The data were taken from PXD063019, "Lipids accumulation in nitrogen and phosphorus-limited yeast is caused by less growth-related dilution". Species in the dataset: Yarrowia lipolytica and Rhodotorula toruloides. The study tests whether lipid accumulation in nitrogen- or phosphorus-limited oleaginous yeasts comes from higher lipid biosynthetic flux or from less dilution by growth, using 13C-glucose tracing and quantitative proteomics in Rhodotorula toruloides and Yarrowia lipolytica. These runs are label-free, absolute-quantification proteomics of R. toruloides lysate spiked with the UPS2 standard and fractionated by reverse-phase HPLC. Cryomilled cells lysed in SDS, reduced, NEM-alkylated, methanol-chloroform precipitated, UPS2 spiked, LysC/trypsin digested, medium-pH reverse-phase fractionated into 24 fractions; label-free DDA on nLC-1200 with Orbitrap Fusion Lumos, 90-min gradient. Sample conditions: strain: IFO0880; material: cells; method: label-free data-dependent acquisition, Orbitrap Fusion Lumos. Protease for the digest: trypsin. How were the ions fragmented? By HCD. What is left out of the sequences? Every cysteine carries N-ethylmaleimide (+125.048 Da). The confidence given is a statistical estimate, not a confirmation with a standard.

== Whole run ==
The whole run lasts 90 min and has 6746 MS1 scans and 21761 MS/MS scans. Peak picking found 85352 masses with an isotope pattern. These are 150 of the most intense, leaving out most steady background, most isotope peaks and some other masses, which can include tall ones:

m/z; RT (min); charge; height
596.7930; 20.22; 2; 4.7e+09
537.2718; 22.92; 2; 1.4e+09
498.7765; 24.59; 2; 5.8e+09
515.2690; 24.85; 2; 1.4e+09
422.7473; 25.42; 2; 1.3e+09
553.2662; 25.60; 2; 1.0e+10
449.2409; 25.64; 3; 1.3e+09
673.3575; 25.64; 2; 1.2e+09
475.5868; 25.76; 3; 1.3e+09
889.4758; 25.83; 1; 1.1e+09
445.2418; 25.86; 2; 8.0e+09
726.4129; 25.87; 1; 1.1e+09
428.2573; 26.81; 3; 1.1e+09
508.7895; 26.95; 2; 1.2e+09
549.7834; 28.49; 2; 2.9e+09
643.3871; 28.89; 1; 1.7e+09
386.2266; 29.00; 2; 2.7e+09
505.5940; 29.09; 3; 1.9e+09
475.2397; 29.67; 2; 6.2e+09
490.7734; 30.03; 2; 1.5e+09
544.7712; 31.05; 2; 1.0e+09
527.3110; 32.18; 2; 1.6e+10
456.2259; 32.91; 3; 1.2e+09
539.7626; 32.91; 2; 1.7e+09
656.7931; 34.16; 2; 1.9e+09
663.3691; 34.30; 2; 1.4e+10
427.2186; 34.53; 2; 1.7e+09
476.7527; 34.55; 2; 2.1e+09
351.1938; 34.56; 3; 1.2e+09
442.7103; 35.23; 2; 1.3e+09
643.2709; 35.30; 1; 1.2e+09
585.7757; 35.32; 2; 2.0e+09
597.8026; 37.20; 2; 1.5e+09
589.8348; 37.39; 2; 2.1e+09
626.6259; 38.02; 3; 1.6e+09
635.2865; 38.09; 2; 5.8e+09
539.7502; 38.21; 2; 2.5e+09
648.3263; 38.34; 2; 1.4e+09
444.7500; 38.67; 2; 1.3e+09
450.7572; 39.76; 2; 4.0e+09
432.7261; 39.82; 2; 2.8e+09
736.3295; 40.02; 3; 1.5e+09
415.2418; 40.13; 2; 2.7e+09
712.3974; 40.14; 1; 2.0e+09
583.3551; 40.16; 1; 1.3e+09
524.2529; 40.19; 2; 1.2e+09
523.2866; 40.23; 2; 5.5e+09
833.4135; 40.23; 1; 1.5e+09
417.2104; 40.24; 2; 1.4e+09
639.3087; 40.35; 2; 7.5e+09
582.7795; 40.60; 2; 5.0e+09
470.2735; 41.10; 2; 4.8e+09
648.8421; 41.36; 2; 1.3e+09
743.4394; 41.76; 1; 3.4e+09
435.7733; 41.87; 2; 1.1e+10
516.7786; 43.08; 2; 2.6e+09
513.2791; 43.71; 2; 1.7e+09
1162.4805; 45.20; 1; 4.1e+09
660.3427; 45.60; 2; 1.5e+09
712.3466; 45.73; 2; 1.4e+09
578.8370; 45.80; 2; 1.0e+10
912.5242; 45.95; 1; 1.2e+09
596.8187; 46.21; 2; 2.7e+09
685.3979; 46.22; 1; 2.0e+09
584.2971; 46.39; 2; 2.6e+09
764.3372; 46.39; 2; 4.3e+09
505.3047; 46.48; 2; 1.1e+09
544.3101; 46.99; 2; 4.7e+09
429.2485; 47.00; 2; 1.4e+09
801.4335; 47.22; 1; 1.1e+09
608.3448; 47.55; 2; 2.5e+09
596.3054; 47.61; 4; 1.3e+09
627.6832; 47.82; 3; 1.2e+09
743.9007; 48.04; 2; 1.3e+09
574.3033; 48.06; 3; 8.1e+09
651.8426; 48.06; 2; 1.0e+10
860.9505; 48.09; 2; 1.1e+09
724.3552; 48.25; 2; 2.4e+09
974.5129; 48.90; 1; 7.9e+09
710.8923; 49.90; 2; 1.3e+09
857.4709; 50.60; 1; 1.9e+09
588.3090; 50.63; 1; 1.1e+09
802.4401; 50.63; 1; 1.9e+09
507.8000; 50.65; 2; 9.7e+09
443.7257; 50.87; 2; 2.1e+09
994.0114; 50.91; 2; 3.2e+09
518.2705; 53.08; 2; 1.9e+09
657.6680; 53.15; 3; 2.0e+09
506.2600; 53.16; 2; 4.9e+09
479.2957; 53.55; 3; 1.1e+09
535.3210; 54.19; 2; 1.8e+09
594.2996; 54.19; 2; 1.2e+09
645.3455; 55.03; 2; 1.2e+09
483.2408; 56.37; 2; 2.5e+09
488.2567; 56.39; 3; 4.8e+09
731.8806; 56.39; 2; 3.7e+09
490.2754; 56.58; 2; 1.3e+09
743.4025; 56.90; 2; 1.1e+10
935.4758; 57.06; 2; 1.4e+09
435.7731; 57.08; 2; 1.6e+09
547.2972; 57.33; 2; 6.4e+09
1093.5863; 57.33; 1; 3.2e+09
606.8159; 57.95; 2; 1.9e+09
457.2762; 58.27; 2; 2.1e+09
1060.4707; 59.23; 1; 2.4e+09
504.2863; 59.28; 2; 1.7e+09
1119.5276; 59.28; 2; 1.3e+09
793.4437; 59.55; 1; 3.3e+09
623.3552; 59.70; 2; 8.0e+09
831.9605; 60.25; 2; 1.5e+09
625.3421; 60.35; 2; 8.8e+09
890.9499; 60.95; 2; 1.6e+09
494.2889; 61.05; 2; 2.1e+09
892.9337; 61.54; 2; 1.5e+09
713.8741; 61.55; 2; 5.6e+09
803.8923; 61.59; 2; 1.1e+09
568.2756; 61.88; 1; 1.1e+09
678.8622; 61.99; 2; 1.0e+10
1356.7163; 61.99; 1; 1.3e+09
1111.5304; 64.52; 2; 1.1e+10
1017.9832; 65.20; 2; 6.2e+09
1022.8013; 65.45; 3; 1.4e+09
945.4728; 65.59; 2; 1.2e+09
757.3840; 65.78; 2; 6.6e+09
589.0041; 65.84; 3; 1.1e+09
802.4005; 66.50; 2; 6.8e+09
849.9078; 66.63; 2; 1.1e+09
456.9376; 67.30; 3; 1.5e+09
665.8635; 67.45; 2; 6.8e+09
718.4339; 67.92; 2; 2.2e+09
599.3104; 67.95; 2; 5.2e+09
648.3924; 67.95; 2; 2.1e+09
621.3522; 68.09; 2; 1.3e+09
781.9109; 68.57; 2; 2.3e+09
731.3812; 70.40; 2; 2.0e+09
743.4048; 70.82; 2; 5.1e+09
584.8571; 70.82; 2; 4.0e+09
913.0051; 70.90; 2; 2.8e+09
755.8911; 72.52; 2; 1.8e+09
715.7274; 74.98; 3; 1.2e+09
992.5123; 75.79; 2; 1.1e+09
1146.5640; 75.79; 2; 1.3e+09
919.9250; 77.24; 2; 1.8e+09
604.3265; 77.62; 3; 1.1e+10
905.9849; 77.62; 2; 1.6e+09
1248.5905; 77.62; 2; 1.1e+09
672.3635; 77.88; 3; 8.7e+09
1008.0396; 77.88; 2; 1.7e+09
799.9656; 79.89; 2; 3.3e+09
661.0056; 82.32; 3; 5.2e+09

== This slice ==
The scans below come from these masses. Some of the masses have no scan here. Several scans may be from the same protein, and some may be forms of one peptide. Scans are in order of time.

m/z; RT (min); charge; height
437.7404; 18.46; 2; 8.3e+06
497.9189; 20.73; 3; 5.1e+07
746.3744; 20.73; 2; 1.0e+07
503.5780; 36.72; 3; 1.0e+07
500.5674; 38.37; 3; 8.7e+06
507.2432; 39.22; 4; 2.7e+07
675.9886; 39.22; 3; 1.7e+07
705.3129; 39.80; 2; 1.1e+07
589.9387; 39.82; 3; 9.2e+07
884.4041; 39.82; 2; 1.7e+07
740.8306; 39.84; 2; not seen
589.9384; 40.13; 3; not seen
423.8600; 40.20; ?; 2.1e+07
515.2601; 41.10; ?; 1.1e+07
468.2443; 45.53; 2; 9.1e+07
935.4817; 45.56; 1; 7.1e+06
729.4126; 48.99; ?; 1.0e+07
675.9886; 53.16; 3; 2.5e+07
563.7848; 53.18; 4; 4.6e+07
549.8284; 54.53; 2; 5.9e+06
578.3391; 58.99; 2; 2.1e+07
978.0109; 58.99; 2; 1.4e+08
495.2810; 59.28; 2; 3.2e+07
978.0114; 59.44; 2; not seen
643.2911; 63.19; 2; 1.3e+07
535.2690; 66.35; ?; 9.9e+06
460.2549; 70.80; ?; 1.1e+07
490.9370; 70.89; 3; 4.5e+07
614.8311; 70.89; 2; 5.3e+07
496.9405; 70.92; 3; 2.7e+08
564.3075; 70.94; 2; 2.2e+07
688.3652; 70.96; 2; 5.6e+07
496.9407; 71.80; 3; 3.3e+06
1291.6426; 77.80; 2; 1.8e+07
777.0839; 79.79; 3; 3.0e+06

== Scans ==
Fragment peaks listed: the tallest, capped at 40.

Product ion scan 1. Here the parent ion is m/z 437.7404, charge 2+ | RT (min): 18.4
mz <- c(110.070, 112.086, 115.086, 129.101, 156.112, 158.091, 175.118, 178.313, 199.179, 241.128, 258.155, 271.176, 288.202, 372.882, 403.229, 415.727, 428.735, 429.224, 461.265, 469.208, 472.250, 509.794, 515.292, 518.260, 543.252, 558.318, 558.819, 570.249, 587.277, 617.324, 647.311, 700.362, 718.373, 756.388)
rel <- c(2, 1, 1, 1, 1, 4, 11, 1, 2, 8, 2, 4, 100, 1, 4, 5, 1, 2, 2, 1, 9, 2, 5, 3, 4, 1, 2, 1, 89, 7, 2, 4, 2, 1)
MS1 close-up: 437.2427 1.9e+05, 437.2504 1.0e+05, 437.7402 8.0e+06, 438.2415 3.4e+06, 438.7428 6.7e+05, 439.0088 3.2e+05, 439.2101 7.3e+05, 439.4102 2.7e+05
Sequence: TRVDDLR
Match probability: 0.99
Source protein: 26S proteasome regulatory subunit 4 homolog (AAT19DRAFT_11458, A0A2S9ZWU1)
Peak identities:
y2 288.202
b5 587.277
y1 175.118
b4 472.250
b2-17 241.128
y5 617.324
y3 403.229
b6 700.362
y2-17 271.176
y1-17 158.091
y4 518.260
b2 258.155
p-17^2 429.224
p-18^2 428.735
b5-17 570.249
immonium R-17 112.086

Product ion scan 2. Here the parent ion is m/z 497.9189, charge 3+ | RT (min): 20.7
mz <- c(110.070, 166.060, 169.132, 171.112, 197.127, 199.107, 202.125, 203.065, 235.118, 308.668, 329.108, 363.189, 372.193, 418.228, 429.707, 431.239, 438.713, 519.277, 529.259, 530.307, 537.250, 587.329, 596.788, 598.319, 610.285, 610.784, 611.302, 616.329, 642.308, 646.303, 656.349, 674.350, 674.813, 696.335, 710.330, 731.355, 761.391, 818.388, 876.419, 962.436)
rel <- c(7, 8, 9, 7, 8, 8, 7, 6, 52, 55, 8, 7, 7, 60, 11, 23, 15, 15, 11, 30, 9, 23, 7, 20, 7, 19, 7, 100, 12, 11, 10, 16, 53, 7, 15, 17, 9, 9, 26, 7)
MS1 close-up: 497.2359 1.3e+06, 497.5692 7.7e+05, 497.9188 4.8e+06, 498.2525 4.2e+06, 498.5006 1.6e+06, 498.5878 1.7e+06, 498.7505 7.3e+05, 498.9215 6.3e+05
Sequence: PHPVVGSSDPTPSSK
Match probability: 0.99
Source protein: Eukaryotic translation initiation factor 4E-4 (AAT19DRAFT_8595, A0A2T0AHN7)
Peak identities:
y6 616.329
y4 418.228
y6^2 308.668
b2 235.118
b5 530.307
b9 876.419
b6 587.329
b4 431.239
y6-18 598.319
y7 731.355
y5 519.277
b9^2 438.713
b9-18^2 429.707
b7-18 656.349
y8 818.388
int PV-28 169.132
b8 761.391
int PV 197.127
int PT 199.107
y10 962.436
int PT-28 171.112
immonium H 110.070
b8-18^2 372.193
int SD 203.065

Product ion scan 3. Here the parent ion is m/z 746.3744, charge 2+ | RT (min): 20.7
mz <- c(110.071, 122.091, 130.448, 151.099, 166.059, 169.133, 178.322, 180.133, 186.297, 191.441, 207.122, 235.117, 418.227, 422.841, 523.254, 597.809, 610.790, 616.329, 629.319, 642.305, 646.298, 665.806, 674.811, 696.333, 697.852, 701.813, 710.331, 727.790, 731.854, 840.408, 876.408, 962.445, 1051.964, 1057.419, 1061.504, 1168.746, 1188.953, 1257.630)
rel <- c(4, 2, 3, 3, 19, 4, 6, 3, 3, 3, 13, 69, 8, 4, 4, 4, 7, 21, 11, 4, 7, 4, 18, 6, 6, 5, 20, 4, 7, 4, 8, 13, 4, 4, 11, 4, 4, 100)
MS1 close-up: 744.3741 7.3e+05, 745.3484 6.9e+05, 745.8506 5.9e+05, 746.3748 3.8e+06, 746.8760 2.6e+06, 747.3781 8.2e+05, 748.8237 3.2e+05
Same neutral mass as scan 2, at another charge and at about the same time. The peaks in common include scan 2's b2, b9, y4, y6 and y10.
Sequence: PHPVVGSSDPTPSSK
Match probability: 0.90
Source protein: Eukaryotic translation initiation factor 4E-4 (AAT19DRAFT_8595, A0A2T0AHN7)
Peak identities:
y13 1257.630
b2 235.117
y6 616.329
y10 962.445
a2 207.122
y13^2 629.319
y11 1061.504
y4 418.227
b9 876.408
y14^2 697.852
immonium H 110.071

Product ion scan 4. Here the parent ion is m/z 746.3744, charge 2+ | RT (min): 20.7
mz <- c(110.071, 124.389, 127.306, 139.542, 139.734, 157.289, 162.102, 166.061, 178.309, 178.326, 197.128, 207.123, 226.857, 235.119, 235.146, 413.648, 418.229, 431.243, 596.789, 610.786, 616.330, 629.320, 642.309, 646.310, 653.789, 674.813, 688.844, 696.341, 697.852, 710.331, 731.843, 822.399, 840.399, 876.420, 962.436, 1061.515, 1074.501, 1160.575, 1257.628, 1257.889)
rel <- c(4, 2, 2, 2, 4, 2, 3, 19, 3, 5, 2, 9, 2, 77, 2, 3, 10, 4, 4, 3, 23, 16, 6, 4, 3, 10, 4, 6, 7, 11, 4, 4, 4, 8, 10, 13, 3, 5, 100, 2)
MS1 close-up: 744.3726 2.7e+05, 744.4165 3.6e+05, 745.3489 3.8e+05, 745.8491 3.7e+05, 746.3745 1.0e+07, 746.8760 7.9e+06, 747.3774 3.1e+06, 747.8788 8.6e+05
Same precursor as scan 3 and at about the same time. The peaks in common include scan 3's b9, y4, y6, y10, y11, y13, y13^2 and y14^2.
Sequence: PHPVVGSSDPTPSSK
Match probability: 0.99
Source protein: Eukaryotic translation initiation factor 4E-4 (AAT19DRAFT_8595, A0A2T0AHN7)
Peak identities:
y13 1257.628
b2 235.119
y6 616.330
y13^2 629.320
y11 1061.515
y4 418.229
y10 962.436
a2 207.123
b9 876.420
y14^2 697.852
y12 1160.575
immonium H 110.071
b4 431.243
y14-18^2 688.844
int PV 197.128

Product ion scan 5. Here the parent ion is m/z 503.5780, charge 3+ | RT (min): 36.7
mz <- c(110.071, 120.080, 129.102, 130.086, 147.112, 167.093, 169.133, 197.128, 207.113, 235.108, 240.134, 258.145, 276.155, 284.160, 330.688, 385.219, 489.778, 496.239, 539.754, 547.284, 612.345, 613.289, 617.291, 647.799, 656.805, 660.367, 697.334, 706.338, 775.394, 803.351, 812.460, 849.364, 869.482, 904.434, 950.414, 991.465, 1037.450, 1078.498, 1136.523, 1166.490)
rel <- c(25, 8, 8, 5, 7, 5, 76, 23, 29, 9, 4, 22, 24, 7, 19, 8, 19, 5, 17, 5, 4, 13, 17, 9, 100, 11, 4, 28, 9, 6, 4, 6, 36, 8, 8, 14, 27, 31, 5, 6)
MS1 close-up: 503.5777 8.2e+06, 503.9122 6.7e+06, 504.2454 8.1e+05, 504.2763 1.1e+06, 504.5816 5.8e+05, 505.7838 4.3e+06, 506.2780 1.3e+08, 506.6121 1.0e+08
Sequence: PVSFSSEDIRDEK
Match probability: 0.99
Source protein: Glucose-6-phosphate 1-dehydrogenase (FGENESH: predicted gene_11.271, A0A0K3CJR2)
Peak identities:
y11^2 656.805
a2 169.133
y9 1078.498
int SF-28 207.113
y12^2 706.338
y2 276.155
b2 197.128
y2-18 258.145
y5^2 330.688
y9^2 539.754
b11^2 617.291
y8 991.465
y10^2 613.289
y5 660.367
int SF 235.108
y6 775.394
y11-18^2 647.799
y1-18 129.102
y7 904.434
immonium F 120.080
int DIR 385.219
y1 147.112
b3 284.160
b8 849.364
y8^2 496.239
y4 547.284
y1-17 130.086
y12-18^2 697.334

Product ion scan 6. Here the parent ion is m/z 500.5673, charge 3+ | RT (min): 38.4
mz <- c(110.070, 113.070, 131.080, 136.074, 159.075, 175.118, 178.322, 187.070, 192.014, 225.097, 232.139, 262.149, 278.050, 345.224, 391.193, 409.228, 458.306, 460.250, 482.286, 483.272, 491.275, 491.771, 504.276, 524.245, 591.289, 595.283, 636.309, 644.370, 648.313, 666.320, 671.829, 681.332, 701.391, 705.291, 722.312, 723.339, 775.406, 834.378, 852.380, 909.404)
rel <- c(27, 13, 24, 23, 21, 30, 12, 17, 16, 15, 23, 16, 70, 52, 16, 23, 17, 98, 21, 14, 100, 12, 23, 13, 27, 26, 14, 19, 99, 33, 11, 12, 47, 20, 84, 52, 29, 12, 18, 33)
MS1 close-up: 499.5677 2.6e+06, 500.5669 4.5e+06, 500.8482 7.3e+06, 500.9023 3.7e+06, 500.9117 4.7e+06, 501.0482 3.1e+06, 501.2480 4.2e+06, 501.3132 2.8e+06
Sequence: SALHDAAGEGMDLGR
Match probability: 0.99
Source protein: Uncharacterized protein (FGENESH: predicted gene_5.392, A0A0K3CIE1)
Peak identities:
y6 648.313
y4 460.250
b8 723.339
y3 345.224
b7 666.320
b10 909.404
y1 175.118
immonium H 110.070
y5 591.289
b6 595.283
a2 131.080
y2 232.139
b2 159.075
b9 852.380
int DA 187.070
b5 524.245
y8 834.378

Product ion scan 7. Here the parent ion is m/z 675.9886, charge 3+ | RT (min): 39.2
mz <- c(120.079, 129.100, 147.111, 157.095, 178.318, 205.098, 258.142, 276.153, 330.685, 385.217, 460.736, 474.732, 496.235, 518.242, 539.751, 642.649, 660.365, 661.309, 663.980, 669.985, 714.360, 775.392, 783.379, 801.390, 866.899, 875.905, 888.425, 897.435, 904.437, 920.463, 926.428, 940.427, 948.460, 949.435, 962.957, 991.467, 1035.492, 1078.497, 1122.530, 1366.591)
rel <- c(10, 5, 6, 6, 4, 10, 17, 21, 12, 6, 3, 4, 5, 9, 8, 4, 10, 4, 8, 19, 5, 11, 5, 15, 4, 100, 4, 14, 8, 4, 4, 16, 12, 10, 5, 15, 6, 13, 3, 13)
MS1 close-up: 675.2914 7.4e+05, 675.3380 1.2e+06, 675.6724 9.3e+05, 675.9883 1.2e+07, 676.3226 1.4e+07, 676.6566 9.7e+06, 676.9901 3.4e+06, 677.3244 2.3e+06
Against scan 5, this peptide measures about 517.23 Da heavier. Shared peaks include scan 5's y5, y5^2, y6, y7, y8, y8^2, y9 and y9^2. Moved by the same mass, divided by the ion's charge: that scan's b2 to 714.360 (b6 here), b3 to 801.390 (b7 here), b8 to 1366.591 (b12 here), b11^2 to 875.905 (b15^2 here).
Sequence: TMERPVSFSSEDIRDEK
Match probability: 0.99
Source protein: Glucose-6-phosphate 1-dehydrogenase (FGENESH: predicted gene_11.271, A0A0K3CJR2)
Peak identities:
b15^2 875.905
y2 276.153
p-18^3 669.985
y2-18 258.142
b16^2 940.427
y8 991.467
b7 801.390
y15^2 897.435
b12 1366.591
y9 1078.497
b8 948.460
y5^2 330.685
y6 775.392
y5 660.365
immonium F 120.079
a2 205.098
b4 518.242
y9^2 539.751
y7 904.437
b9 1035.492
y1 147.111
int DIR 385.217
b7-18 783.379
y16^2 962.957
y1-18 129.100
b6 714.360
y8^2 496.235
a8 920.463
y15-18^2 888.425
b15-18^2 866.899
b8^2 474.732
b10 1122.530

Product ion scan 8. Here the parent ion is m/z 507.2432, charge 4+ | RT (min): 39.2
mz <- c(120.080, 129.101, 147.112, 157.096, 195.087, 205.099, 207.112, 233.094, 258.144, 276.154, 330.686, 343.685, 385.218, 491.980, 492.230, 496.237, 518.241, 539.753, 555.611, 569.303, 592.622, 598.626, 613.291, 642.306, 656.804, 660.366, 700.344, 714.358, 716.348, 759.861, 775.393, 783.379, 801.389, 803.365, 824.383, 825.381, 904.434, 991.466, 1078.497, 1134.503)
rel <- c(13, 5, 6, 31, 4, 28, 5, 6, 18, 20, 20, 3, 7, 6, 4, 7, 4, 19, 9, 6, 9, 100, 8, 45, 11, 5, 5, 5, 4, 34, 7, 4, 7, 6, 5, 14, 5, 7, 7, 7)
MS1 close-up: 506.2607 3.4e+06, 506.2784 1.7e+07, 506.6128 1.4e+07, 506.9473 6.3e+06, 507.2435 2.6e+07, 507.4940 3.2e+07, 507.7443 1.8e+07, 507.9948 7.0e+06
Same neutral mass as scan 7, in a different charge state and at about the same time. The peaks in common include scan 7's y5, y5^2, y6, y7, y8, y8^2, y9 and y9^2.
Sequence: TMERPVSFSSEDIRDEK
Match probability: 0.99
Source protein: Glucose-6-phosphate 1-dehydrogenase (FGENESH: predicted gene_11.271, A0A0K3CJR2)
Peak identities:
y15^3 598.626
y16^3 642.306
a2 205.099
y5^2 330.686
y2 276.154
y9^2 539.753
y2-18 258.144
immonium F 120.080
y11^2 656.804
y14^3 555.611
y10^2 613.291
y8^2 496.237
int DIR 385.218
b7 801.389
y8 991.466
y6 775.393
y9 1078.497
b2 233.094
y1 147.112
y1-18 129.101
y5 660.366
y7 904.434
b6 714.358
b7-18 783.379
b4 518.241

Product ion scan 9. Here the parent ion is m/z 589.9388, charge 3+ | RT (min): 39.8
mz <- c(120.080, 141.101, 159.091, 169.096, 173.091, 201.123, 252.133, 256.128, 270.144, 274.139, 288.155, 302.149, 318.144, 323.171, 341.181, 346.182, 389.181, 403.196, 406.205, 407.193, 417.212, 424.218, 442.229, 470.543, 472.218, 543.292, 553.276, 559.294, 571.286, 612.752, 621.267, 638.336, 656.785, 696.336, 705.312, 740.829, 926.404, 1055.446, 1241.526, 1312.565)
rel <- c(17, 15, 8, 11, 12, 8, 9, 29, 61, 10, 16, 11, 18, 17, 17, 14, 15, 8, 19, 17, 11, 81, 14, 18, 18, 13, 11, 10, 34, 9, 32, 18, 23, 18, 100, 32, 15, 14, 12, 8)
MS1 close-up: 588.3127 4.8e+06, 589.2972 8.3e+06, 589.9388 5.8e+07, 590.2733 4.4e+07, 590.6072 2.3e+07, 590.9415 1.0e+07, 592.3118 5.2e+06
Sequence: SSIAPAWEDDHNVGGGR
Match probability: 0.99
Source protein: Eukaryotic translation initiation factor 4E-4 (AAT19DRAFT_8595, A0A2T0AHN7)
Peak identities:
y13^2 705.312
b3-18 270.144
y14^2 740.829
y11^2 621.267
y12^2 656.785
b4-18 341.181
b3 288.155
int AP-28 141.101
y9 926.404
y4 346.182
y10 1055.446
y11 1241.526
int AP 169.096
y6 559.294
y11-17^2 612.752
y12 1312.565
immonium W 159.091
int SI 201.123

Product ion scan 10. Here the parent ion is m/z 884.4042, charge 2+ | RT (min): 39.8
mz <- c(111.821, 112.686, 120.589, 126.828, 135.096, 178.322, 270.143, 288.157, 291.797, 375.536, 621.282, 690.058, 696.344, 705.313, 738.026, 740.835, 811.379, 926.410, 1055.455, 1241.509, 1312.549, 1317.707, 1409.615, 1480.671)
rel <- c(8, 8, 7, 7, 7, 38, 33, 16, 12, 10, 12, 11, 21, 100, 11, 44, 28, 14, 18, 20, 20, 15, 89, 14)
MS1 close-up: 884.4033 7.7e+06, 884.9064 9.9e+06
The same neutral mass as scan 9, at another charge and at about the same time. Shared peaks include that scan's b3, y9, y10, y11, y12, y13^2 and y14^2.
Sequence: SSIAPAWEDDHNVGGGR
Match probability: 0.99
Source protein: Eukaryotic translation initiation factor 4E-4 (AAT19DRAFT_8595, A0A2T0AHN7)
Peak identities:
y13^2 705.313
y13 1409.615
y14^2 740.835
b3-18 270.143
y8 811.379
y7 696.344
y12 1312.549
y11 1241.509
y10 1055.455
b3 288.157
y9 926.410
y14 1480.671

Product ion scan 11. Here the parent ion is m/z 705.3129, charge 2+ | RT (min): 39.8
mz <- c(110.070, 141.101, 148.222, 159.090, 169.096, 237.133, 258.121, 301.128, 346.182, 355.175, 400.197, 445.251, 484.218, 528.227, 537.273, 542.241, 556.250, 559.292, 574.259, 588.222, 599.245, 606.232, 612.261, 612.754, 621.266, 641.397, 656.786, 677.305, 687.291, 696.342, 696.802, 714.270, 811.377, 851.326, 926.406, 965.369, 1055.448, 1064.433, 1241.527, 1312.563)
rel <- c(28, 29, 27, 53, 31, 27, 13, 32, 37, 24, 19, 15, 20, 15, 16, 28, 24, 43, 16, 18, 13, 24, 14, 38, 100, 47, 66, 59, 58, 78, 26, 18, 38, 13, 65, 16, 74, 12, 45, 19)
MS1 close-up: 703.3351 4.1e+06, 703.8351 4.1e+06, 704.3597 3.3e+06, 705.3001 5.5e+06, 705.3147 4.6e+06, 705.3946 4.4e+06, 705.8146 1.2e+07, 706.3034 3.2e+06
Compared with scan 10, the neutral mass is about 358.18 Da lighter. The two peak together, so the shorter may have broken off the longer in the ion source. Recurring here: scan 10's y8, y9, y10, y11 and y12.
Sequence: PAWEDDHNVGGGR
Match probability: 0.99
Source protein: Eukaryotic translation initiation factor 4E-4 (AAT19DRAFT_8595, A0A2T0AHN7)
Peak identities:
y11^2 621.266
y10 1055.448
y12^2 656.786
y9 926.406
immonium W 159.090
y11 1241.527
y6 559.292
y8 811.377
y11-17^2 612.754
y4 346.182
b2 169.096
a2 141.101
immonium H 110.070
p-17^2 696.802
b3 355.175
b4 484.218
y12 1312.563
b6 714.270
b8 965.369
y5 445.251
y10^2 528.227
y11-18^2 612.261
b7 851.326
b5 599.245
int AW 258.121
b9 1064.433

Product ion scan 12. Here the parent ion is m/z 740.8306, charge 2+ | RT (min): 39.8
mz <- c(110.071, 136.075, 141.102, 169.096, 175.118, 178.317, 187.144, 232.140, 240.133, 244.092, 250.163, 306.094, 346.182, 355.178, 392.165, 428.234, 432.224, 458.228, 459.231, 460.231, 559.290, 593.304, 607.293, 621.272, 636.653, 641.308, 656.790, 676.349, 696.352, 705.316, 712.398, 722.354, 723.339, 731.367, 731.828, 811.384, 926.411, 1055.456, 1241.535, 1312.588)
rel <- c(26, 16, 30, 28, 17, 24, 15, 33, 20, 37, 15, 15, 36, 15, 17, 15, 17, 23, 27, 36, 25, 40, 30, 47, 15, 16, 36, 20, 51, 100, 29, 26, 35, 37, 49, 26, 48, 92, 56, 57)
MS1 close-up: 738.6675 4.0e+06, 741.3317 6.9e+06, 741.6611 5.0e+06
Against scan 11, the neutral mass is about 71.04 Da heavier. Shared peaks include scan 11's y6, y8, y9, y10, y11, y11^2, y12 and y12^2. Shifted by that mass: scan 11's b2 to 240.133 (b3 here).
Sequence: APAWEDDHNVGGGR
Match probability: 0.99
Source protein: Eukaryotic translation initiation factor 4E-4 (AAT19DRAFT_8595, A0A2T0AHN7)
Peak identities:
y13^2 705.316
y10 1055.456
y12 1312.588
y11 1241.535
y7 696.352
p-18^2 731.828
y9 926.411
y11^2 621.272
y12^2 656.790
y4 346.182
y2 232.140
a2 141.102
b2 169.096
y8 811.384
immonium H 110.071
y6 559.290
b3 240.133
y1 175.118
int PAW 355.178

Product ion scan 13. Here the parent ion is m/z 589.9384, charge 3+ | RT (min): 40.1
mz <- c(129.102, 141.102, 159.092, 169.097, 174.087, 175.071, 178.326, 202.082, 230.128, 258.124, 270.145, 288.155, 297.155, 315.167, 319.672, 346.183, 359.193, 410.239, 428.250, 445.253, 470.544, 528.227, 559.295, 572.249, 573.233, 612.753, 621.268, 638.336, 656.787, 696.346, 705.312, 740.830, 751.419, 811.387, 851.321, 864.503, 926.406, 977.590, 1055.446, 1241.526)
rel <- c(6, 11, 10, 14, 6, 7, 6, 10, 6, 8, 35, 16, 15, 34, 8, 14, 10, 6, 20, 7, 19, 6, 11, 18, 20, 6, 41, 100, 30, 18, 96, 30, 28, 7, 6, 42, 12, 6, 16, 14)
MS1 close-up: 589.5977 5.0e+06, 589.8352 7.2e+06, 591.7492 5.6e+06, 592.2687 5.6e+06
The same neutral mass as scan 10, at another charge and at about the same time. The peaks in common include scan 10's b3, y7, y8, y9, y10, y11, y13^2 and y14^2.
Sequence: SSIAPAWEDDHNVGGGR
Match probability: 0.99
Source protein: Eukaryotic translation initiation factor 4E-4 (AAT19DRAFT_8595, A0A2T0AHN7)
Peak identities:
y13^2 705.312
y11^2 621.268
b3-18 270.145
y14^2 740.830
y12^2 656.787
y7 696.346
b3 288.155
y10 1055.446
int AP 169.097
y11 1241.526
y4 346.183
y9 926.406
int AP-28 141.102
y6 559.295
b4 359.193
immonium W 159.092
int AW 258.124
b2 175.071
y8 811.387
y5 445.253
y11-17^2 612.753
int AW-28 230.128
y10^2 528.227

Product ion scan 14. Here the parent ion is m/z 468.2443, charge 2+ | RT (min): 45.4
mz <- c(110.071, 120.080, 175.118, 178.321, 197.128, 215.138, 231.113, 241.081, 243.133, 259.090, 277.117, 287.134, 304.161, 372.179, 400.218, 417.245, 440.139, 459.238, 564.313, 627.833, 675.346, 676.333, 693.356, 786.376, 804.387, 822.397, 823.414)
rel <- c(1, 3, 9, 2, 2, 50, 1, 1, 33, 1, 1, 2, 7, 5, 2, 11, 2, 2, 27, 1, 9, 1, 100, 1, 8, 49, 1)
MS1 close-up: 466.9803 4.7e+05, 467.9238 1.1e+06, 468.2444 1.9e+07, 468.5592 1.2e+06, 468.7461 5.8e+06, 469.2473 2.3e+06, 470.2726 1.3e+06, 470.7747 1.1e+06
Sequence: LEEFLER
Match probability: 0.99
Source protein: Glucose-6-phosphate 1-dehydrogenase (FGENESH: predicted gene_11.271, A0A0K3CJR2)
Peak identities:
y5 693.356
a2 215.138
y6 822.397
b2 243.133
y4 564.313
y3 417.245
y1 175.118
y5-18 675.346
y6-18 804.387
y2 304.161
b3 372.179
immonium F 120.080
y3-17 400.218
y2-17 287.134
p-18^2 459.238
int EF 277.117
int EE-18 241.081
int EE 259.090
y5-17 676.333

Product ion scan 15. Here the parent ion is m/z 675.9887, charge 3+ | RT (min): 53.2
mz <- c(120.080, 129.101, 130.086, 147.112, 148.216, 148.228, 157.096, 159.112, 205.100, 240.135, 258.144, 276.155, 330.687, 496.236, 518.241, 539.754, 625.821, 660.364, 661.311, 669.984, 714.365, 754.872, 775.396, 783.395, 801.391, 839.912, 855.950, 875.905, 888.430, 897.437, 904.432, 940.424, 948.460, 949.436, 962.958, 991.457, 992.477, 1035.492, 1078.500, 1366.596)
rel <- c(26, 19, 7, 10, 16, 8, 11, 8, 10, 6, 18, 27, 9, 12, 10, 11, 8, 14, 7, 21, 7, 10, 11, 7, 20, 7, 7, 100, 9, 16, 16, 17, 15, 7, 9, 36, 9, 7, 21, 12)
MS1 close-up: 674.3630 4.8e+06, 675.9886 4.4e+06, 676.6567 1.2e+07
The same precursor as scan 7, but 14 min later. Recurring here: that scan's y6, y7, y8, y8^2, y9, y9^2, y15^2 and y16^2.
Sequence: TMERPVSFSSEDIRDEK
Match probability: 0.99
Source protein: Glucose-6-phosphate 1-dehydrogenase (FGENESH: predicted gene_11.271, A0A0K3CJR2)
Peak identities:
b15^2 875.905
y8 991.457
y2 276.155
immonium F 120.080
p-18^3 669.984
y9 1078.500
b7 801.391
y1-18 129.101
y2-18 258.144
b16^2 940.424
y15^2 897.437
y7 904.432
b8 948.460
y5 660.364
y8^2 496.236
b12 1366.596
y6 775.396
y9^2 539.754
y13^2 754.872
b4 518.241
y1 147.112
a2 205.100
y16^2 962.958
y5^2 330.687
y15-18^2 888.430
b9 1035.492
y1-17 130.086
b6 714.365

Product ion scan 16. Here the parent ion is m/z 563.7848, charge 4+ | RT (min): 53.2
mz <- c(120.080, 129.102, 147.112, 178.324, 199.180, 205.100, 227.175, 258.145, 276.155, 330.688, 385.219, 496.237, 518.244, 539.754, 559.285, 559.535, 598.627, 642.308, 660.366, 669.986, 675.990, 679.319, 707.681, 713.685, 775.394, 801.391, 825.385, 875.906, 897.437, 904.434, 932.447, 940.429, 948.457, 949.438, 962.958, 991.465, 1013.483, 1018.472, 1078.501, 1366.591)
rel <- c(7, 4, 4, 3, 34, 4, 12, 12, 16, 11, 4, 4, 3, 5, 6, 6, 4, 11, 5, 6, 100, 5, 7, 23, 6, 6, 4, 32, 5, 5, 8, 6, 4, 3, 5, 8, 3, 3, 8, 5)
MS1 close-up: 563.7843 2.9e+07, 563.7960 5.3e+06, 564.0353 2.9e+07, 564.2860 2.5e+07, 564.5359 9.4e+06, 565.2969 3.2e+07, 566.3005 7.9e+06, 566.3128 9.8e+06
Relative to scan 15, this peptide measures about 226.17 Da heavier. The two peak together, so the shorter may have broken off the longer in the ion source. Shared peaks include that scan's y6, y7, y8, y8^2, y9, y9^2, y15^2 and y16^2.
Sequence: ILTMERPVSFSSEDIRDEK
Match probability: 0.99
Source protein: Glucose-6-phosphate 1-dehydrogenase (FGENESH: predicted gene_11.271, A0A0K3CJR2)
Peak identities:
y17^3 675.990
a2 199.180
y18^3 713.685
y2 276.155
y2-18 258.145
b2 227.175
y16^3 642.308
y5^2 330.688
y8 991.465
y9 1078.501
immonium F 120.080
p-18^4 559.285
p-17^4 559.535
y6 775.394
y5 660.366
y16^2 962.958
y15^2 897.437
y9^2 539.754
y7 904.434
y15^3 598.627
int DIR 385.219
y1 147.112
y1-18 129.102
y8^2 496.237
y17^2 1013.483

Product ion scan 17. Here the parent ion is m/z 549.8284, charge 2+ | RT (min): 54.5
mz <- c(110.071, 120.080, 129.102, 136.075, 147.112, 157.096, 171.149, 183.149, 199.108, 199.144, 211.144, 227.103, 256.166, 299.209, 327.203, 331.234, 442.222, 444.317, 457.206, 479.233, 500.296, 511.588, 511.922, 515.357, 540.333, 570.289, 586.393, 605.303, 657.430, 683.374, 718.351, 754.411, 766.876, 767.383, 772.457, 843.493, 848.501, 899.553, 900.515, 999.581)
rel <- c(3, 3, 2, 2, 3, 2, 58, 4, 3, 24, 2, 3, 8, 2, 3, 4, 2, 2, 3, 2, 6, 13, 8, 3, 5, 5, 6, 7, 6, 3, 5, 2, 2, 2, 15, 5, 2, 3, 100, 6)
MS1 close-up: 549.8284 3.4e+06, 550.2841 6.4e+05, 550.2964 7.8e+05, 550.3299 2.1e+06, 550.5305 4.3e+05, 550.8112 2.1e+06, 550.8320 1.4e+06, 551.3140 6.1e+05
Sequence: VVGADAAAILAK
Match probability: 0.99
Source protein: 60S ribosomal protein l24 (Rt10032_c12g4751, A0A511KMJ6)
Peak identities:
y10 900.515
a2 171.149
b2 199.144
y8 772.457
b3 256.166
y11 999.581
y7 657.430
y11^2 500.296
y6 586.393
y9 843.493
y3 331.234
y1 147.112
y5 515.357
b4 327.203
a4 299.209
int VG 157.096
y1-18 129.102
y4 444.317

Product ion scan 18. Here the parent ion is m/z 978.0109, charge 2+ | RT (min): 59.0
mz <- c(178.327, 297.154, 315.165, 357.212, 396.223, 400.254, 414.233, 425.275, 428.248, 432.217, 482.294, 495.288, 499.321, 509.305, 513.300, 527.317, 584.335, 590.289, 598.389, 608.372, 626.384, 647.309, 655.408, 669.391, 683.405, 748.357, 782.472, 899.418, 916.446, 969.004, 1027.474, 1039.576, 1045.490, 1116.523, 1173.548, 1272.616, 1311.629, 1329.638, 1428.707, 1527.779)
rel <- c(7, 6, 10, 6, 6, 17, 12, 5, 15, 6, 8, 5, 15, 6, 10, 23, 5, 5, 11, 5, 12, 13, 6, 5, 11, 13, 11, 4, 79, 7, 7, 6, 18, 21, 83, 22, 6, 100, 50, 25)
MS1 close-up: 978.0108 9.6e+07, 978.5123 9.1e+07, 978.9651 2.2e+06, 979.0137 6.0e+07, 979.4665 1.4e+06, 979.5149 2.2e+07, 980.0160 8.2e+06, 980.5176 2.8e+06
Sequence: GLSGIVVGVGAEPATGGTGGGNK
Match probability: 0.99
Source protein: TBP-associated factor 6 (RHTO0S_07e08306g, A0A061B0U2)
Peak identities:
y16 1329.638
y14 1173.548
y11 916.446
y17 1428.707
y18 1527.779
b6 527.317
y15 1272.616
y13 1116.523
y12 1045.490
a5 400.254
a6 499.321
b5 428.248
y9 748.357
y8 647.309
b7 626.384
b9 782.472
a7 598.389
b8 683.405
b4 315.165
y12-18 1027.474
p-18^2 969.004
b4-18 297.154
b6-18 509.305
int SGIV 357.212
y5 432.217
b12 1039.576
a8 655.408
y16-18 1311.629
y7 590.289
b7-18 608.372
y11-17 899.418

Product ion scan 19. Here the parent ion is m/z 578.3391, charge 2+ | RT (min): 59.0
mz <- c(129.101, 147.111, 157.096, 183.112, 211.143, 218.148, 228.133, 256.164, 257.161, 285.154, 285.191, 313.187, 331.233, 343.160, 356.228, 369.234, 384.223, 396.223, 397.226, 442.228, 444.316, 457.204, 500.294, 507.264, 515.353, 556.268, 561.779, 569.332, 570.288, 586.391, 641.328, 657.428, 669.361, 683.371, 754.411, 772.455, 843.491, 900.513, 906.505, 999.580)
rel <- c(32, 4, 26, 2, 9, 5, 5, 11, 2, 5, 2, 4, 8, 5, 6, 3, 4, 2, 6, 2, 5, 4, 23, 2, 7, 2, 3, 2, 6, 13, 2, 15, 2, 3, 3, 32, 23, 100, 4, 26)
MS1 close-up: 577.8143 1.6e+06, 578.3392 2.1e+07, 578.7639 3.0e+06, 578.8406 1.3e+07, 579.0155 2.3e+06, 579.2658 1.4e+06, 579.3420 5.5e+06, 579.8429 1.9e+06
Compared with scan 17, the neutral mass is about 57.02 Da heavier. Recurring here: that scan's y5, y6, y7, y8, y9, y10, y11 and y11^2. Shifted by that mass: scan 17's b2 to 256.164 (b3 here), b3 to 313.187 (b4 here), b4 to 384.223 (b5 here).
Sequence: GVVGADAAAILAK
Match probability: 0.99
Source protein: 60S ribosomal protein l24 (Rt10032_c12g4751, A0A511KMJ6)
Peak identities:
y10 900.513
y8 772.455
a2 129.101
b2 157.096
y11 999.580
y11^2 500.294
y9 843.491
y7 657.428
y6 586.391
b3 256.164
y3 331.233
y5 515.353
a5 356.228
b7 570.288
y2 218.148
int VGAD 343.160
int VGA 228.133
y4 444.316
b4 313.187
y1 147.111
b5 384.223
a4 285.191
b8 641.328
p-18^2 569.332

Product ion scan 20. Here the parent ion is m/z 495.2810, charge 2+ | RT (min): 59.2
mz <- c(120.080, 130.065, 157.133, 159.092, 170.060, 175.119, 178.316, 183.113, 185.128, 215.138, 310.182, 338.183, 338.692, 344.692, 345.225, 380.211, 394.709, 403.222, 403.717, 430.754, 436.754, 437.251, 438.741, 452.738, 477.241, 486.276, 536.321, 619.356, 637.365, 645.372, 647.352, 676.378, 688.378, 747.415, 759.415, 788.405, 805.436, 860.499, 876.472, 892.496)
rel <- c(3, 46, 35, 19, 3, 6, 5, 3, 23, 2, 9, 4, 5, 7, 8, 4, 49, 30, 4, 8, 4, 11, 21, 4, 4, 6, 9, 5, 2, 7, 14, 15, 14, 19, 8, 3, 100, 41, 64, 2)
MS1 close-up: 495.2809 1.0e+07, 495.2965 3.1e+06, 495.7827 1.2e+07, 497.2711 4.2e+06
Sequence: IAWT(-18.01)VVYR
Match probability: 0.90
Source protein: 60S ribosomal protein l24 (Rt10032_c12g4751, A0A511KMJ6)
Peak identities:
y6 805.436
y7 876.472
y6-17^2 394.709
a2 157.133
y6^2 403.222
b2 185.128
y7^2 438.741
immonium W 159.092
y3 437.251
y4 536.321
y5^2 310.182
y1 175.119
p-18^2 486.276
y5 619.356
y2 338.183
int T(-18.01)V 183.113
y6-17 788.405

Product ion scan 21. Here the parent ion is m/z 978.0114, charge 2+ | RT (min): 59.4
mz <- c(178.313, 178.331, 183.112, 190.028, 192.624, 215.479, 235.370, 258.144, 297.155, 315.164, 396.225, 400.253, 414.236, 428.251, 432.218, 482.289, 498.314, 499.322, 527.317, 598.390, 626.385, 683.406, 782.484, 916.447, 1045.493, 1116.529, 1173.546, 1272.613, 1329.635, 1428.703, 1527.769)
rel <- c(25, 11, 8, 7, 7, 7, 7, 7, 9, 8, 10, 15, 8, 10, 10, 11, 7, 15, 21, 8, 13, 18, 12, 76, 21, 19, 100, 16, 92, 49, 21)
The same precursor as scan 18 and at about the same time. The peaks in common include that scan's y11, y12, y13, y14, y15, y16, y17 and y18.
Sequence: GLSGIVVGVGAEPATGGTGGGNK
Match probability: 0.99
Source protein: TBP-associated factor 6 (RHTO0S_07e08306g, A0A061B0U2)
Peak identities:
y14 1173.546
y16 1329.635
y11 916.447
y17 1428.703
b6 527.317
y12 1045.493
y18 1527.769
y13 1116.529
b8 683.406
y15 1272.613
a6 499.322
a5 400.253
b7 626.385
b5 428.251
y5 432.218
b4-18 297.155
a7 598.390
b4 315.164
b3 258.144

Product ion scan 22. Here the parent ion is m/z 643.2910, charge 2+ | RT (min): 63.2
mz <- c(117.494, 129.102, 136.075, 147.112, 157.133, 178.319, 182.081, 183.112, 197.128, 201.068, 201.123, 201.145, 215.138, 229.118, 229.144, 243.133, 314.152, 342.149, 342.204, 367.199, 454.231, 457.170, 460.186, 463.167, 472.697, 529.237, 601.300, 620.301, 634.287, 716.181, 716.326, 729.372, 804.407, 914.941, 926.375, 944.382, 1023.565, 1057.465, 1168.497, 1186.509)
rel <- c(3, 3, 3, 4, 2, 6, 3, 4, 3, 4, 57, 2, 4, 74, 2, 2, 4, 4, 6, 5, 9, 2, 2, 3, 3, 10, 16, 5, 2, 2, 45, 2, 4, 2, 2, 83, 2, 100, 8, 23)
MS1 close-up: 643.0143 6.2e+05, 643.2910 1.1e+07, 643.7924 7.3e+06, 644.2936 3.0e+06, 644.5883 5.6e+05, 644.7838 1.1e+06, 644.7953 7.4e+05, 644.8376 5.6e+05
Sequence: VEICN(+0.98)FSGYK
Match probability: 0.99
Source protein: 60S ribosomal protein l24 (Rt10032_c12g4751, A0A511KMJ6)
Peak identities:
y8 1057.465
y7 944.382
b2 229.118
a2 201.123
y6 716.326
y9 1186.509
y5 601.300
y8^2 529.237
y4 454.231
y9-18 1168.497
b3 342.204
y3 367.199
y1 147.112
int EI-28 215.138
int IC 342.149
int IC-28 314.152
immonium Y 136.075
y7^2 472.697
y1-18 129.102
int EI 243.133
p-18^2 634.287
y7-18 926.375

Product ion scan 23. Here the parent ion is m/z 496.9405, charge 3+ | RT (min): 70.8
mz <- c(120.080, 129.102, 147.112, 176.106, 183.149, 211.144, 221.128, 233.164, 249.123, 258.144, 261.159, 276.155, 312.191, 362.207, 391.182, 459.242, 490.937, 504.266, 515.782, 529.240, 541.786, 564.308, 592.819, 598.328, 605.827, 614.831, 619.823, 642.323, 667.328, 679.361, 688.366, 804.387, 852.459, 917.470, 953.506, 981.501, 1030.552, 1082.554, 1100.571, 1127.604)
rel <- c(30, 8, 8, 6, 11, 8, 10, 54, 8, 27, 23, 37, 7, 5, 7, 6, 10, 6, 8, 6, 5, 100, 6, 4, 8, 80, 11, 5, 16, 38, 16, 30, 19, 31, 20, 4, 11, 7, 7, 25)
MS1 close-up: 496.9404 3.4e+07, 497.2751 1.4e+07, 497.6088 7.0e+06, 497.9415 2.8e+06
Sequence: IFTPILHYIDEK
Match probability: 0.99
Source protein: Glucose-6-phosphate 1-dehydrogenase (FGENESH: predicted gene_11.271, A0A0K3CJR2)
Peak identities:
y9^2 564.308
y10^2 614.831
a2 233.164
y11-18^2 679.361
y2 276.155
y7 917.470
y6 804.387
immonium F 120.080
y2-18 258.144
y9 1127.604
b2 261.159
y11^2 688.366
y5 667.328
y8 1030.552
int PI-28 183.149
int FT-28 221.128
p-18^3 490.937
y1-18 129.102
y1 147.112
y10-18^2 605.827
int FT 249.123
int PI 211.144
y8^2 515.782
y3 391.182
int TPI 312.191
y4 504.266
int HYID 529.240
y7^2 459.242
b3 362.207
b10-18^2 598.328

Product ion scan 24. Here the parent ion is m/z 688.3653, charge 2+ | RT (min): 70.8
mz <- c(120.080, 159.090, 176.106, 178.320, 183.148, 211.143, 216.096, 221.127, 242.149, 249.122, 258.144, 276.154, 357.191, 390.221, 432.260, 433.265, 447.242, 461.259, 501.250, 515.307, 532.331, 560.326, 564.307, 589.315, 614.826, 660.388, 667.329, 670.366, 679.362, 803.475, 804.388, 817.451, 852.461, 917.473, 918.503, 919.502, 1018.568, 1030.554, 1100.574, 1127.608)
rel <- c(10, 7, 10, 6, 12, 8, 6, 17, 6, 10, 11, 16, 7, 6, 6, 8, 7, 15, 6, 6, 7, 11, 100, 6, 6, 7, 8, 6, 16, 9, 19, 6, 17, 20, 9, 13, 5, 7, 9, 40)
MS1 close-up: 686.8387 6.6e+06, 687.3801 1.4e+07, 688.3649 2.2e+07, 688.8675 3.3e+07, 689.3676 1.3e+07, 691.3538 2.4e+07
Compared with scan 23, the neutral mass is about 113.08 Da lighter. The peaks in common include that scan's y2, y5, y6, y7, y8, y9, y9^2 and y10^2. Shifted by that mass: that scan's b3 to 249.122 (b2 here).
Sequence: FTPILHYIDEK
Match probability: 0.99
Source protein: Glucose-6-phosphate 1-dehydrogenase (FGENESH: predicted gene_11.271, A0A0K3CJR2)
Peak identities:
y9^2 564.307
y9 1127.608
y7 917.473
y6 804.388
a2 221.127
p-18^2 679.362
y2 276.154
int PI-28 183.148
y2-18 258.144
b2 249.122
immonium F 120.080
b9 1100.574
y5 667.329
int PI 211.143
y8 1030.554
y10^2 614.826

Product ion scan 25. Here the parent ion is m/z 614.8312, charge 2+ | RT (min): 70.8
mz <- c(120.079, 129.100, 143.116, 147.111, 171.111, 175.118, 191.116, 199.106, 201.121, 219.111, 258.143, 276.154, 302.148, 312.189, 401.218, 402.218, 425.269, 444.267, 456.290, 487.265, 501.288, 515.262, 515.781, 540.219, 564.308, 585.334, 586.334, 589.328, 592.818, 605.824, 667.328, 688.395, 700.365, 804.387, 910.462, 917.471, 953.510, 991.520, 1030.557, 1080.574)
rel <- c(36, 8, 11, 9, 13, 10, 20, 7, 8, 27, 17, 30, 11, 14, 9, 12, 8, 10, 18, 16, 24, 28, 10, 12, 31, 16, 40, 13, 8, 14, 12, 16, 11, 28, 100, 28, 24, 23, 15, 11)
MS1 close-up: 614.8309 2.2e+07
Compared with scan 24, the neutral mass is about 147.07 Da lighter. Shared peaks include that scan's y2, y5, y6, y7, y8 and y9^2. Moved by the same mass: scan 24's b9 to 953.510 (b8 here).
Sequence: TPILHYIDEK
Match probability: 0.99
Source protein: Glucose-6-phosphate 1-dehydrogenase (FGENESH: predicted gene_11.271, A0A0K3CJR2)
Peak identities:
y9^2 564.308
y2 276.154
y7 917.471
y6 804.387
b8 953.510
y2-18 258.143
y8 1030.557
b3 312.189
p-18^2 605.824
a2 171.111
y5 667.328
y8^2 515.781
y1 147.111
b4 425.269
y1-18 129.100
b2 199.106

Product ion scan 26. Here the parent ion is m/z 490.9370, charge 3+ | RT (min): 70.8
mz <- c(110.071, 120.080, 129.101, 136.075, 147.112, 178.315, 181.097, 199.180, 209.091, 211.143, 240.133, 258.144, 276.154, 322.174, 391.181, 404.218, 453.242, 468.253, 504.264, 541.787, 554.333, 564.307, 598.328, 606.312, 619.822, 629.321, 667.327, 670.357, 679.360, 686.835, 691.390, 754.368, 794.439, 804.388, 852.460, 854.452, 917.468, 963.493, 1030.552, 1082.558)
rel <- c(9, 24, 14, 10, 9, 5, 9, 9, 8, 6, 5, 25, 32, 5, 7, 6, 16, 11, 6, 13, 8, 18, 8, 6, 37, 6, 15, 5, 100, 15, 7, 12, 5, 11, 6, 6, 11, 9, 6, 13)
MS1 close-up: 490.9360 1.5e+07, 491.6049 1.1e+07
Relative to scan 23, this peptide measures about 18.01 Da lighter. The peaks in common include that scan's y2, y3, y4, y5, y6, y7, y8 and y9^2. Moved by the same mass, divided by the ion's charge: scan 23's y11^2 to 679.360.
Sequence: IFT(-18.01)PILHYIDEK
Match probability: 0.90
Source protein: Glucose-6-phosphate 1-dehydrogenase (FGENESH: predicted gene_11.271, A0A0K3CJR2)
Peak identities:
y11^2 679.360
y2 276.154
y2-18 258.144
immonium F 120.080
y9^2 564.307
y11^3 453.242
y5 667.327
y1-18 129.101
y6 804.388
y7 917.468
immonium Y 136.075
immonium H 110.071
int T(-18.01)P 181.097
y1 147.112
b10^2 598.328
b5 554.333
y3 391.181
y10^3 404.218
y4 504.264
int PI 211.143
y8 1030.552
y11-18^2 670.357

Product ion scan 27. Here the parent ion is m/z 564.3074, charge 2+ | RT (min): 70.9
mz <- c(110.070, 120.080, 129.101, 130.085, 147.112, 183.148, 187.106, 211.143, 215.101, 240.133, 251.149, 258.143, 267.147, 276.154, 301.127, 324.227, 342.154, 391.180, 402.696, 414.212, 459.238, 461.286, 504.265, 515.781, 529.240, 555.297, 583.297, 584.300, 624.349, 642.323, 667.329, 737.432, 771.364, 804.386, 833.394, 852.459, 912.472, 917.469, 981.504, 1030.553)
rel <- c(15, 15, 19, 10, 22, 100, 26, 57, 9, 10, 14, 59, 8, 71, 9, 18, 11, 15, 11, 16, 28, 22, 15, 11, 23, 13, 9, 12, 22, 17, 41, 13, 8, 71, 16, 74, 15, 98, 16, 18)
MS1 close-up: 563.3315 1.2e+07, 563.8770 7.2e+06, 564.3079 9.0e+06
Against scan 25, the neutral mass is about 101.05 Da lighter. Shared peaks include scan 25's y1, y2, y5, y6, y7, y8 and y8^2. Shifted by that mass: that scan's b3 to 211.143 (b2 here), b4 to 324.227 (b3 here), b8 to 852.459 (b7 here).
Sequence: PILHYIDEK
Match probability: 0.99
Source protein: Glucose-6-phosphate 1-dehydrogenase (FGENESH: predicted gene_11.271, A0A0K3CJR2)
Peak identities:
a2 183.148
y7 917.469
b7 852.459
y2 276.154
y6 804.386
y2-18 258.143
b2 211.143
y5 667.329
y7^2 459.238
int HYID 529.240
b4 461.286
y1 147.112
b5 624.349
y1-18 129.101
y8 1030.553
b3 324.227
b8 981.504
int LHY 414.212
y3 391.180
y4 504.265
immonium H 110.070
int LH 251.149
p-18^2 555.297
b6 737.432
y6^2 402.696
y8^2 515.781
y1-17 130.085
int HY 301.127

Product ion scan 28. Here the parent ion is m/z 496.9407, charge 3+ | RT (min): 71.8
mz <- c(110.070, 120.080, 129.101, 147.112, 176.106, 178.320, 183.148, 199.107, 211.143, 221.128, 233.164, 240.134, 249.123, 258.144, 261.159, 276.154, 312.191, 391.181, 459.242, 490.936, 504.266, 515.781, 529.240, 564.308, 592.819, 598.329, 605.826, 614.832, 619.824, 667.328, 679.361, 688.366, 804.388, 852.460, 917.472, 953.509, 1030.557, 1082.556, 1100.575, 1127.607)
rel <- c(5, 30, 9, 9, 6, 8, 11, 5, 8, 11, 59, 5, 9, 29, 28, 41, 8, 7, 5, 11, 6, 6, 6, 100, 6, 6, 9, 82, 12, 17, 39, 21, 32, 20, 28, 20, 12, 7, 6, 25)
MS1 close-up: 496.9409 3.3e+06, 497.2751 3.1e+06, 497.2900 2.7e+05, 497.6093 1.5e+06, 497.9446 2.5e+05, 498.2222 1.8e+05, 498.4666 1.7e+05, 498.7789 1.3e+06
Same precursor as scan 23. Shared peaks include scan 23's y7, y7^2, y8, y8^2, y9, y9^2, y10^2 and y11^2.
Sequence: IFTPILHYIDEK
Match probability: 0.99
Source protein: Glucose-6-phosphate 1-dehydrogenase (FGENESH: predicted gene_11.271, A0A0K3CJR2)
Peak identities:
y9^2 564.308
y10^2 614.832
a2 233.164
y2 276.154
y11-18^2 679.361
y6 804.388
immonium F 120.080
y2-18 258.144
y7 917.472
b2 261.159
y9 1127.607
y11^2 688.366
y5 667.328
y8 1030.557
int PI-28 183.148
p-18^3 490.936
int FT-28 221.128
int FT 249.123
y10-18^2 605.826
y1-18 129.101
y1 147.112
int TPI 312.191
int PI 211.143
y3 391.181
y8^2 515.781
y4 504.266
int HYID 529.240
b10-18^2 598.329
y7^2 459.242
immonium H 110.070
int TP 199.107

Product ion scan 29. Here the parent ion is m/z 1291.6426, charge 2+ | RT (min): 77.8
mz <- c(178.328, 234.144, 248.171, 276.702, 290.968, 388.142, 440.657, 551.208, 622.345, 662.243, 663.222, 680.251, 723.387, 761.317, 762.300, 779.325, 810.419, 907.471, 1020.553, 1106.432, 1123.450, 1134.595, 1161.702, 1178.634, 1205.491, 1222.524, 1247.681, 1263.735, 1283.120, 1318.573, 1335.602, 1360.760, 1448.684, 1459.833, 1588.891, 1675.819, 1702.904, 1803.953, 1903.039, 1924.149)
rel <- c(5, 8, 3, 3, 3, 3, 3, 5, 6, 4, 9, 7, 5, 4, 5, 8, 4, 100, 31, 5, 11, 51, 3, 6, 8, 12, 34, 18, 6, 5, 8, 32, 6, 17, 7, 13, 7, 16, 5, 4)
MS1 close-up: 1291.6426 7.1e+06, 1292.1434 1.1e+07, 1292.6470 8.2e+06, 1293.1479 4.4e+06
Sequence: SADNYEVTNEVLLNLPSTSSTISK
Match probability: 0.99
Source protein: Uncharacterized protein (AAT19DRAFT_9628, A0A2T0A2Q1)
Peak identities:
y9 907.471
y11 1134.595
y12 1247.681
y13 1360.760
y10 1020.553
y14 1459.833
y17 1803.953
b15 1675.819
b11 1222.524
b10 1123.450
b6-17 663.222
b12 1335.602
b11-17 1205.491
b7 779.325
y2 234.144
b6 680.251
y16 1702.904
y15 1588.891
p-17^2 1283.120
y6 622.345
b13 1448.684
y18 1903.039
b10-17 1106.432
y7 723.387
b12-17 1318.573
b5 551.208
b7-17 762.300
y8 810.419
b6-18 662.243
b7-18 761.317
b4 388.142

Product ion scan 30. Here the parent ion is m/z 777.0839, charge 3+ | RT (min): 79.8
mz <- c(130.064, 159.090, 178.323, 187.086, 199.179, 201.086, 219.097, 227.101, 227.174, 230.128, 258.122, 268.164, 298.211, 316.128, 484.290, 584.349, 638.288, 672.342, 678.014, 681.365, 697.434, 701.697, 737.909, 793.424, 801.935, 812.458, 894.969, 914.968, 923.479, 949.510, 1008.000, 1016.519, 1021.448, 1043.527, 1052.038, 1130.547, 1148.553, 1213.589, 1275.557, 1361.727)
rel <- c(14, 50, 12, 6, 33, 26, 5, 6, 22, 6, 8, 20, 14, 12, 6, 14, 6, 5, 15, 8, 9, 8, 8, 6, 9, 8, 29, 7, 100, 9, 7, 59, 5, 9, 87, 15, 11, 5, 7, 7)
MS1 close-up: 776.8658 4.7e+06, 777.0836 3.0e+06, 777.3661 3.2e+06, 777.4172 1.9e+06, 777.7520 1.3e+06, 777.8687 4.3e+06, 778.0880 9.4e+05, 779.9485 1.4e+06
Sequence: LIAWGGEQIANNLHDLPALQR
Match probability: 0.99
Source protein: TBP-associated factor 6 (RHTO0S_07e08306g, A0A061B0U2)
Peak identities:
y17^2 923.479
y19^2 1052.038
y18^2 1016.519
immonium W 159.090
a2 199.179
y16^2 894.969
b2 227.174
y18^3 678.014
b3 298.211
y5 584.349
y8 949.510
y19-17^2 1043.527
y14^2 801.935
y6 697.434
y12^2 681.365
int AW 258.122
y7 812.458
y13^2 737.909
y19^3 701.697
y17-17^2 914.968
y12 1361.727
y18-17^2 1008.000
y14-17^2 793.424
int AW-28 230.128
b4 484.290

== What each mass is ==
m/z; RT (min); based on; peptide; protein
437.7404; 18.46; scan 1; TRVDDLR; 26S proteasome regulatory subunit 4 homolog (A0A2S9ZWU1)
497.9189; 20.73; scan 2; PHPVVGSSDPTPSSK; Eukaryotic translation initiation factor 4E-4 (A0A2T0AHN7)
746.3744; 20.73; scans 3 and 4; PHPVVGSSDPTPSSK; Eukaryotic translation initiation factor 4E-4 (A0A2T0AHN7)
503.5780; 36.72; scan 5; PVSFSSEDIRDEK; Glucose-6-phosphate 1-dehydrogenase (A0A0K3CJR2)
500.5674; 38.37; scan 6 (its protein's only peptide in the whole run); SALHDAAGEGMDLGR; Uncharacterized protein (A0A0K3CIE1) (rests on one peptide)
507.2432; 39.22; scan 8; TMERPVSFSSEDIRDEK; Glucose-6-phosphate 1-dehydrogenase (A0A0K3CJR2)
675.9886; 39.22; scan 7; TMERPVSFSSEDIRDEK; Glucose-6-phosphate 1-dehydrogenase (A0A0K3CJR2)
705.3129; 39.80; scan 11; PAWEDDHNVGGGR; Eukaryotic translation initiation factor 4E-4 (A0A2T0AHN7)
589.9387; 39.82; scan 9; SSIAPAWEDDHNVGGGR; Eukaryotic translation initiation factor 4E-4 (A0A2T0AHN7)
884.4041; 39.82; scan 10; SSIAPAWEDDHNVGGGR; Eukaryotic translation initiation factor 4E-4 (A0A2T0AHN7)
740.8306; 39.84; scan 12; APAWEDDHNVGGGR; Eukaryotic translation initiation factor 4E-4 (A0A2T0AHN7)
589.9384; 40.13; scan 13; SSIAPAWEDDHNVGGGR; Eukaryotic translation initiation factor 4E-4 (A0A2T0AHN7)
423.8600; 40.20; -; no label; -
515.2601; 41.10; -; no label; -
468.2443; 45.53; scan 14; LEEFLER; Glucose-6-phosphate 1-dehydrogenase (A0A0K3CJR2)
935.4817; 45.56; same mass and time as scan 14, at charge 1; LEEFLER; Glucose-6-phosphate 1-dehydrogenase (A0A0K3CJR2)
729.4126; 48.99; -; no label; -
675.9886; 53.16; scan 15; TMERPVSFSSEDIRDEK; Glucose-6-phosphate 1-dehydrogenase (A0A0K3CJR2)
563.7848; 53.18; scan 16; ILTMERPVSFSSEDIRDEK; Glucose-6-phosphate 1-dehydrogenase (A0A0K3CJR2)
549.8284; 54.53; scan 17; VVGADAAAILAK; 60S ribosomal protein l24 (A0A511KMJ6)
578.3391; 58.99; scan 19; GVVGADAAAILAK; 60S ribosomal protein l24 (A0A511KMJ6)
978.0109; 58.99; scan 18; GLSGIVVGVGAEPATGGTGGGNK; TBP-associated factor 6 (A0A061B0U2)
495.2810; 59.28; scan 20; IAWT(-18.01)VVYR; 60S ribosomal protein l24 (A0A511KMJ6)
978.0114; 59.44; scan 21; GLSGIVVGVGAEPATGGTGGGNK; TBP-associated factor 6 (A0A061B0U2)
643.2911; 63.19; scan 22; VEICN(+0.98)FSGYK; 60S ribosomal protein l24 (A0A511KMJ6)
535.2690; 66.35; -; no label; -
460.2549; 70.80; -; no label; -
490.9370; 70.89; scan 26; IFT(-18.01)PILHYIDEK; Glucose-6-phosphate 1-dehydrogenase (A0A0K3CJR2)
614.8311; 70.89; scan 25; TPILHYIDEK; Glucose-6-phosphate 1-dehydrogenase (A0A0K3CJR2)
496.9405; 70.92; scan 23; IFTPILHYIDEK; Glucose-6-phosphate 1-dehydrogenase (A0A0K3CJR2)
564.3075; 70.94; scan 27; PILHYIDEK; Glucose-6-phosphate 1-dehydrogenase (A0A0K3CJR2)
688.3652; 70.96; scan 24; FTPILHYIDEK; Glucose-6-phosphate 1-dehydrogenase (A0A0K3CJR2)
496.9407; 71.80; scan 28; IFTPILHYIDEK; Glucose-6-phosphate 1-dehydrogenase (A0A0K3CJR2)
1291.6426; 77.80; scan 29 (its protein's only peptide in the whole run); SADNYEVTNEVLLNLPSTSSTISK; Uncharacterized protein (A0A2T0A2Q1) (rests on one peptide)
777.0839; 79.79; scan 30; LIAWGGEQIANNLHDLPALQR; TBP-associated factor 6 (A0A061B0U2)

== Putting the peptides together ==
- Scans 2, 3, 4, 9, 10, 11, 12 and 13: 4 peptides of Eukaryotic translation initiation factor 4E-4 (AAT19DRAFT_8595, A0A2T0AHN7). These scans cover residues 182-198 and 290-304 of its 447 residues.
- Scans 5, 7, 8, 14, 15, 16, 23, 24, 25, 26, 27 and 28: 8 peptides of Glucose-6-phosphate 1-dehydrogenase (FGENESH: predicted gene_11.271, A0A0K3CJR2). These scans cover residues 99-105, 276-294 and 464-475 of its 517 residues.
- Scans 17, 19, 20 and 22: 4 peptides of 60S ribosomal protein l24 (Rt10032_c12g4751, A0A511KMJ6). These scans cover residues 3-12, 49-56 and 81-93 of its 151 residues.
- Scans 18, 21 and 30: 2 peptides of TBP-associated factor 6 (RHTO0S_07e08306g, A0A061B0U2). These scans cover residues 237-257 and 357-379 of its 509 residues.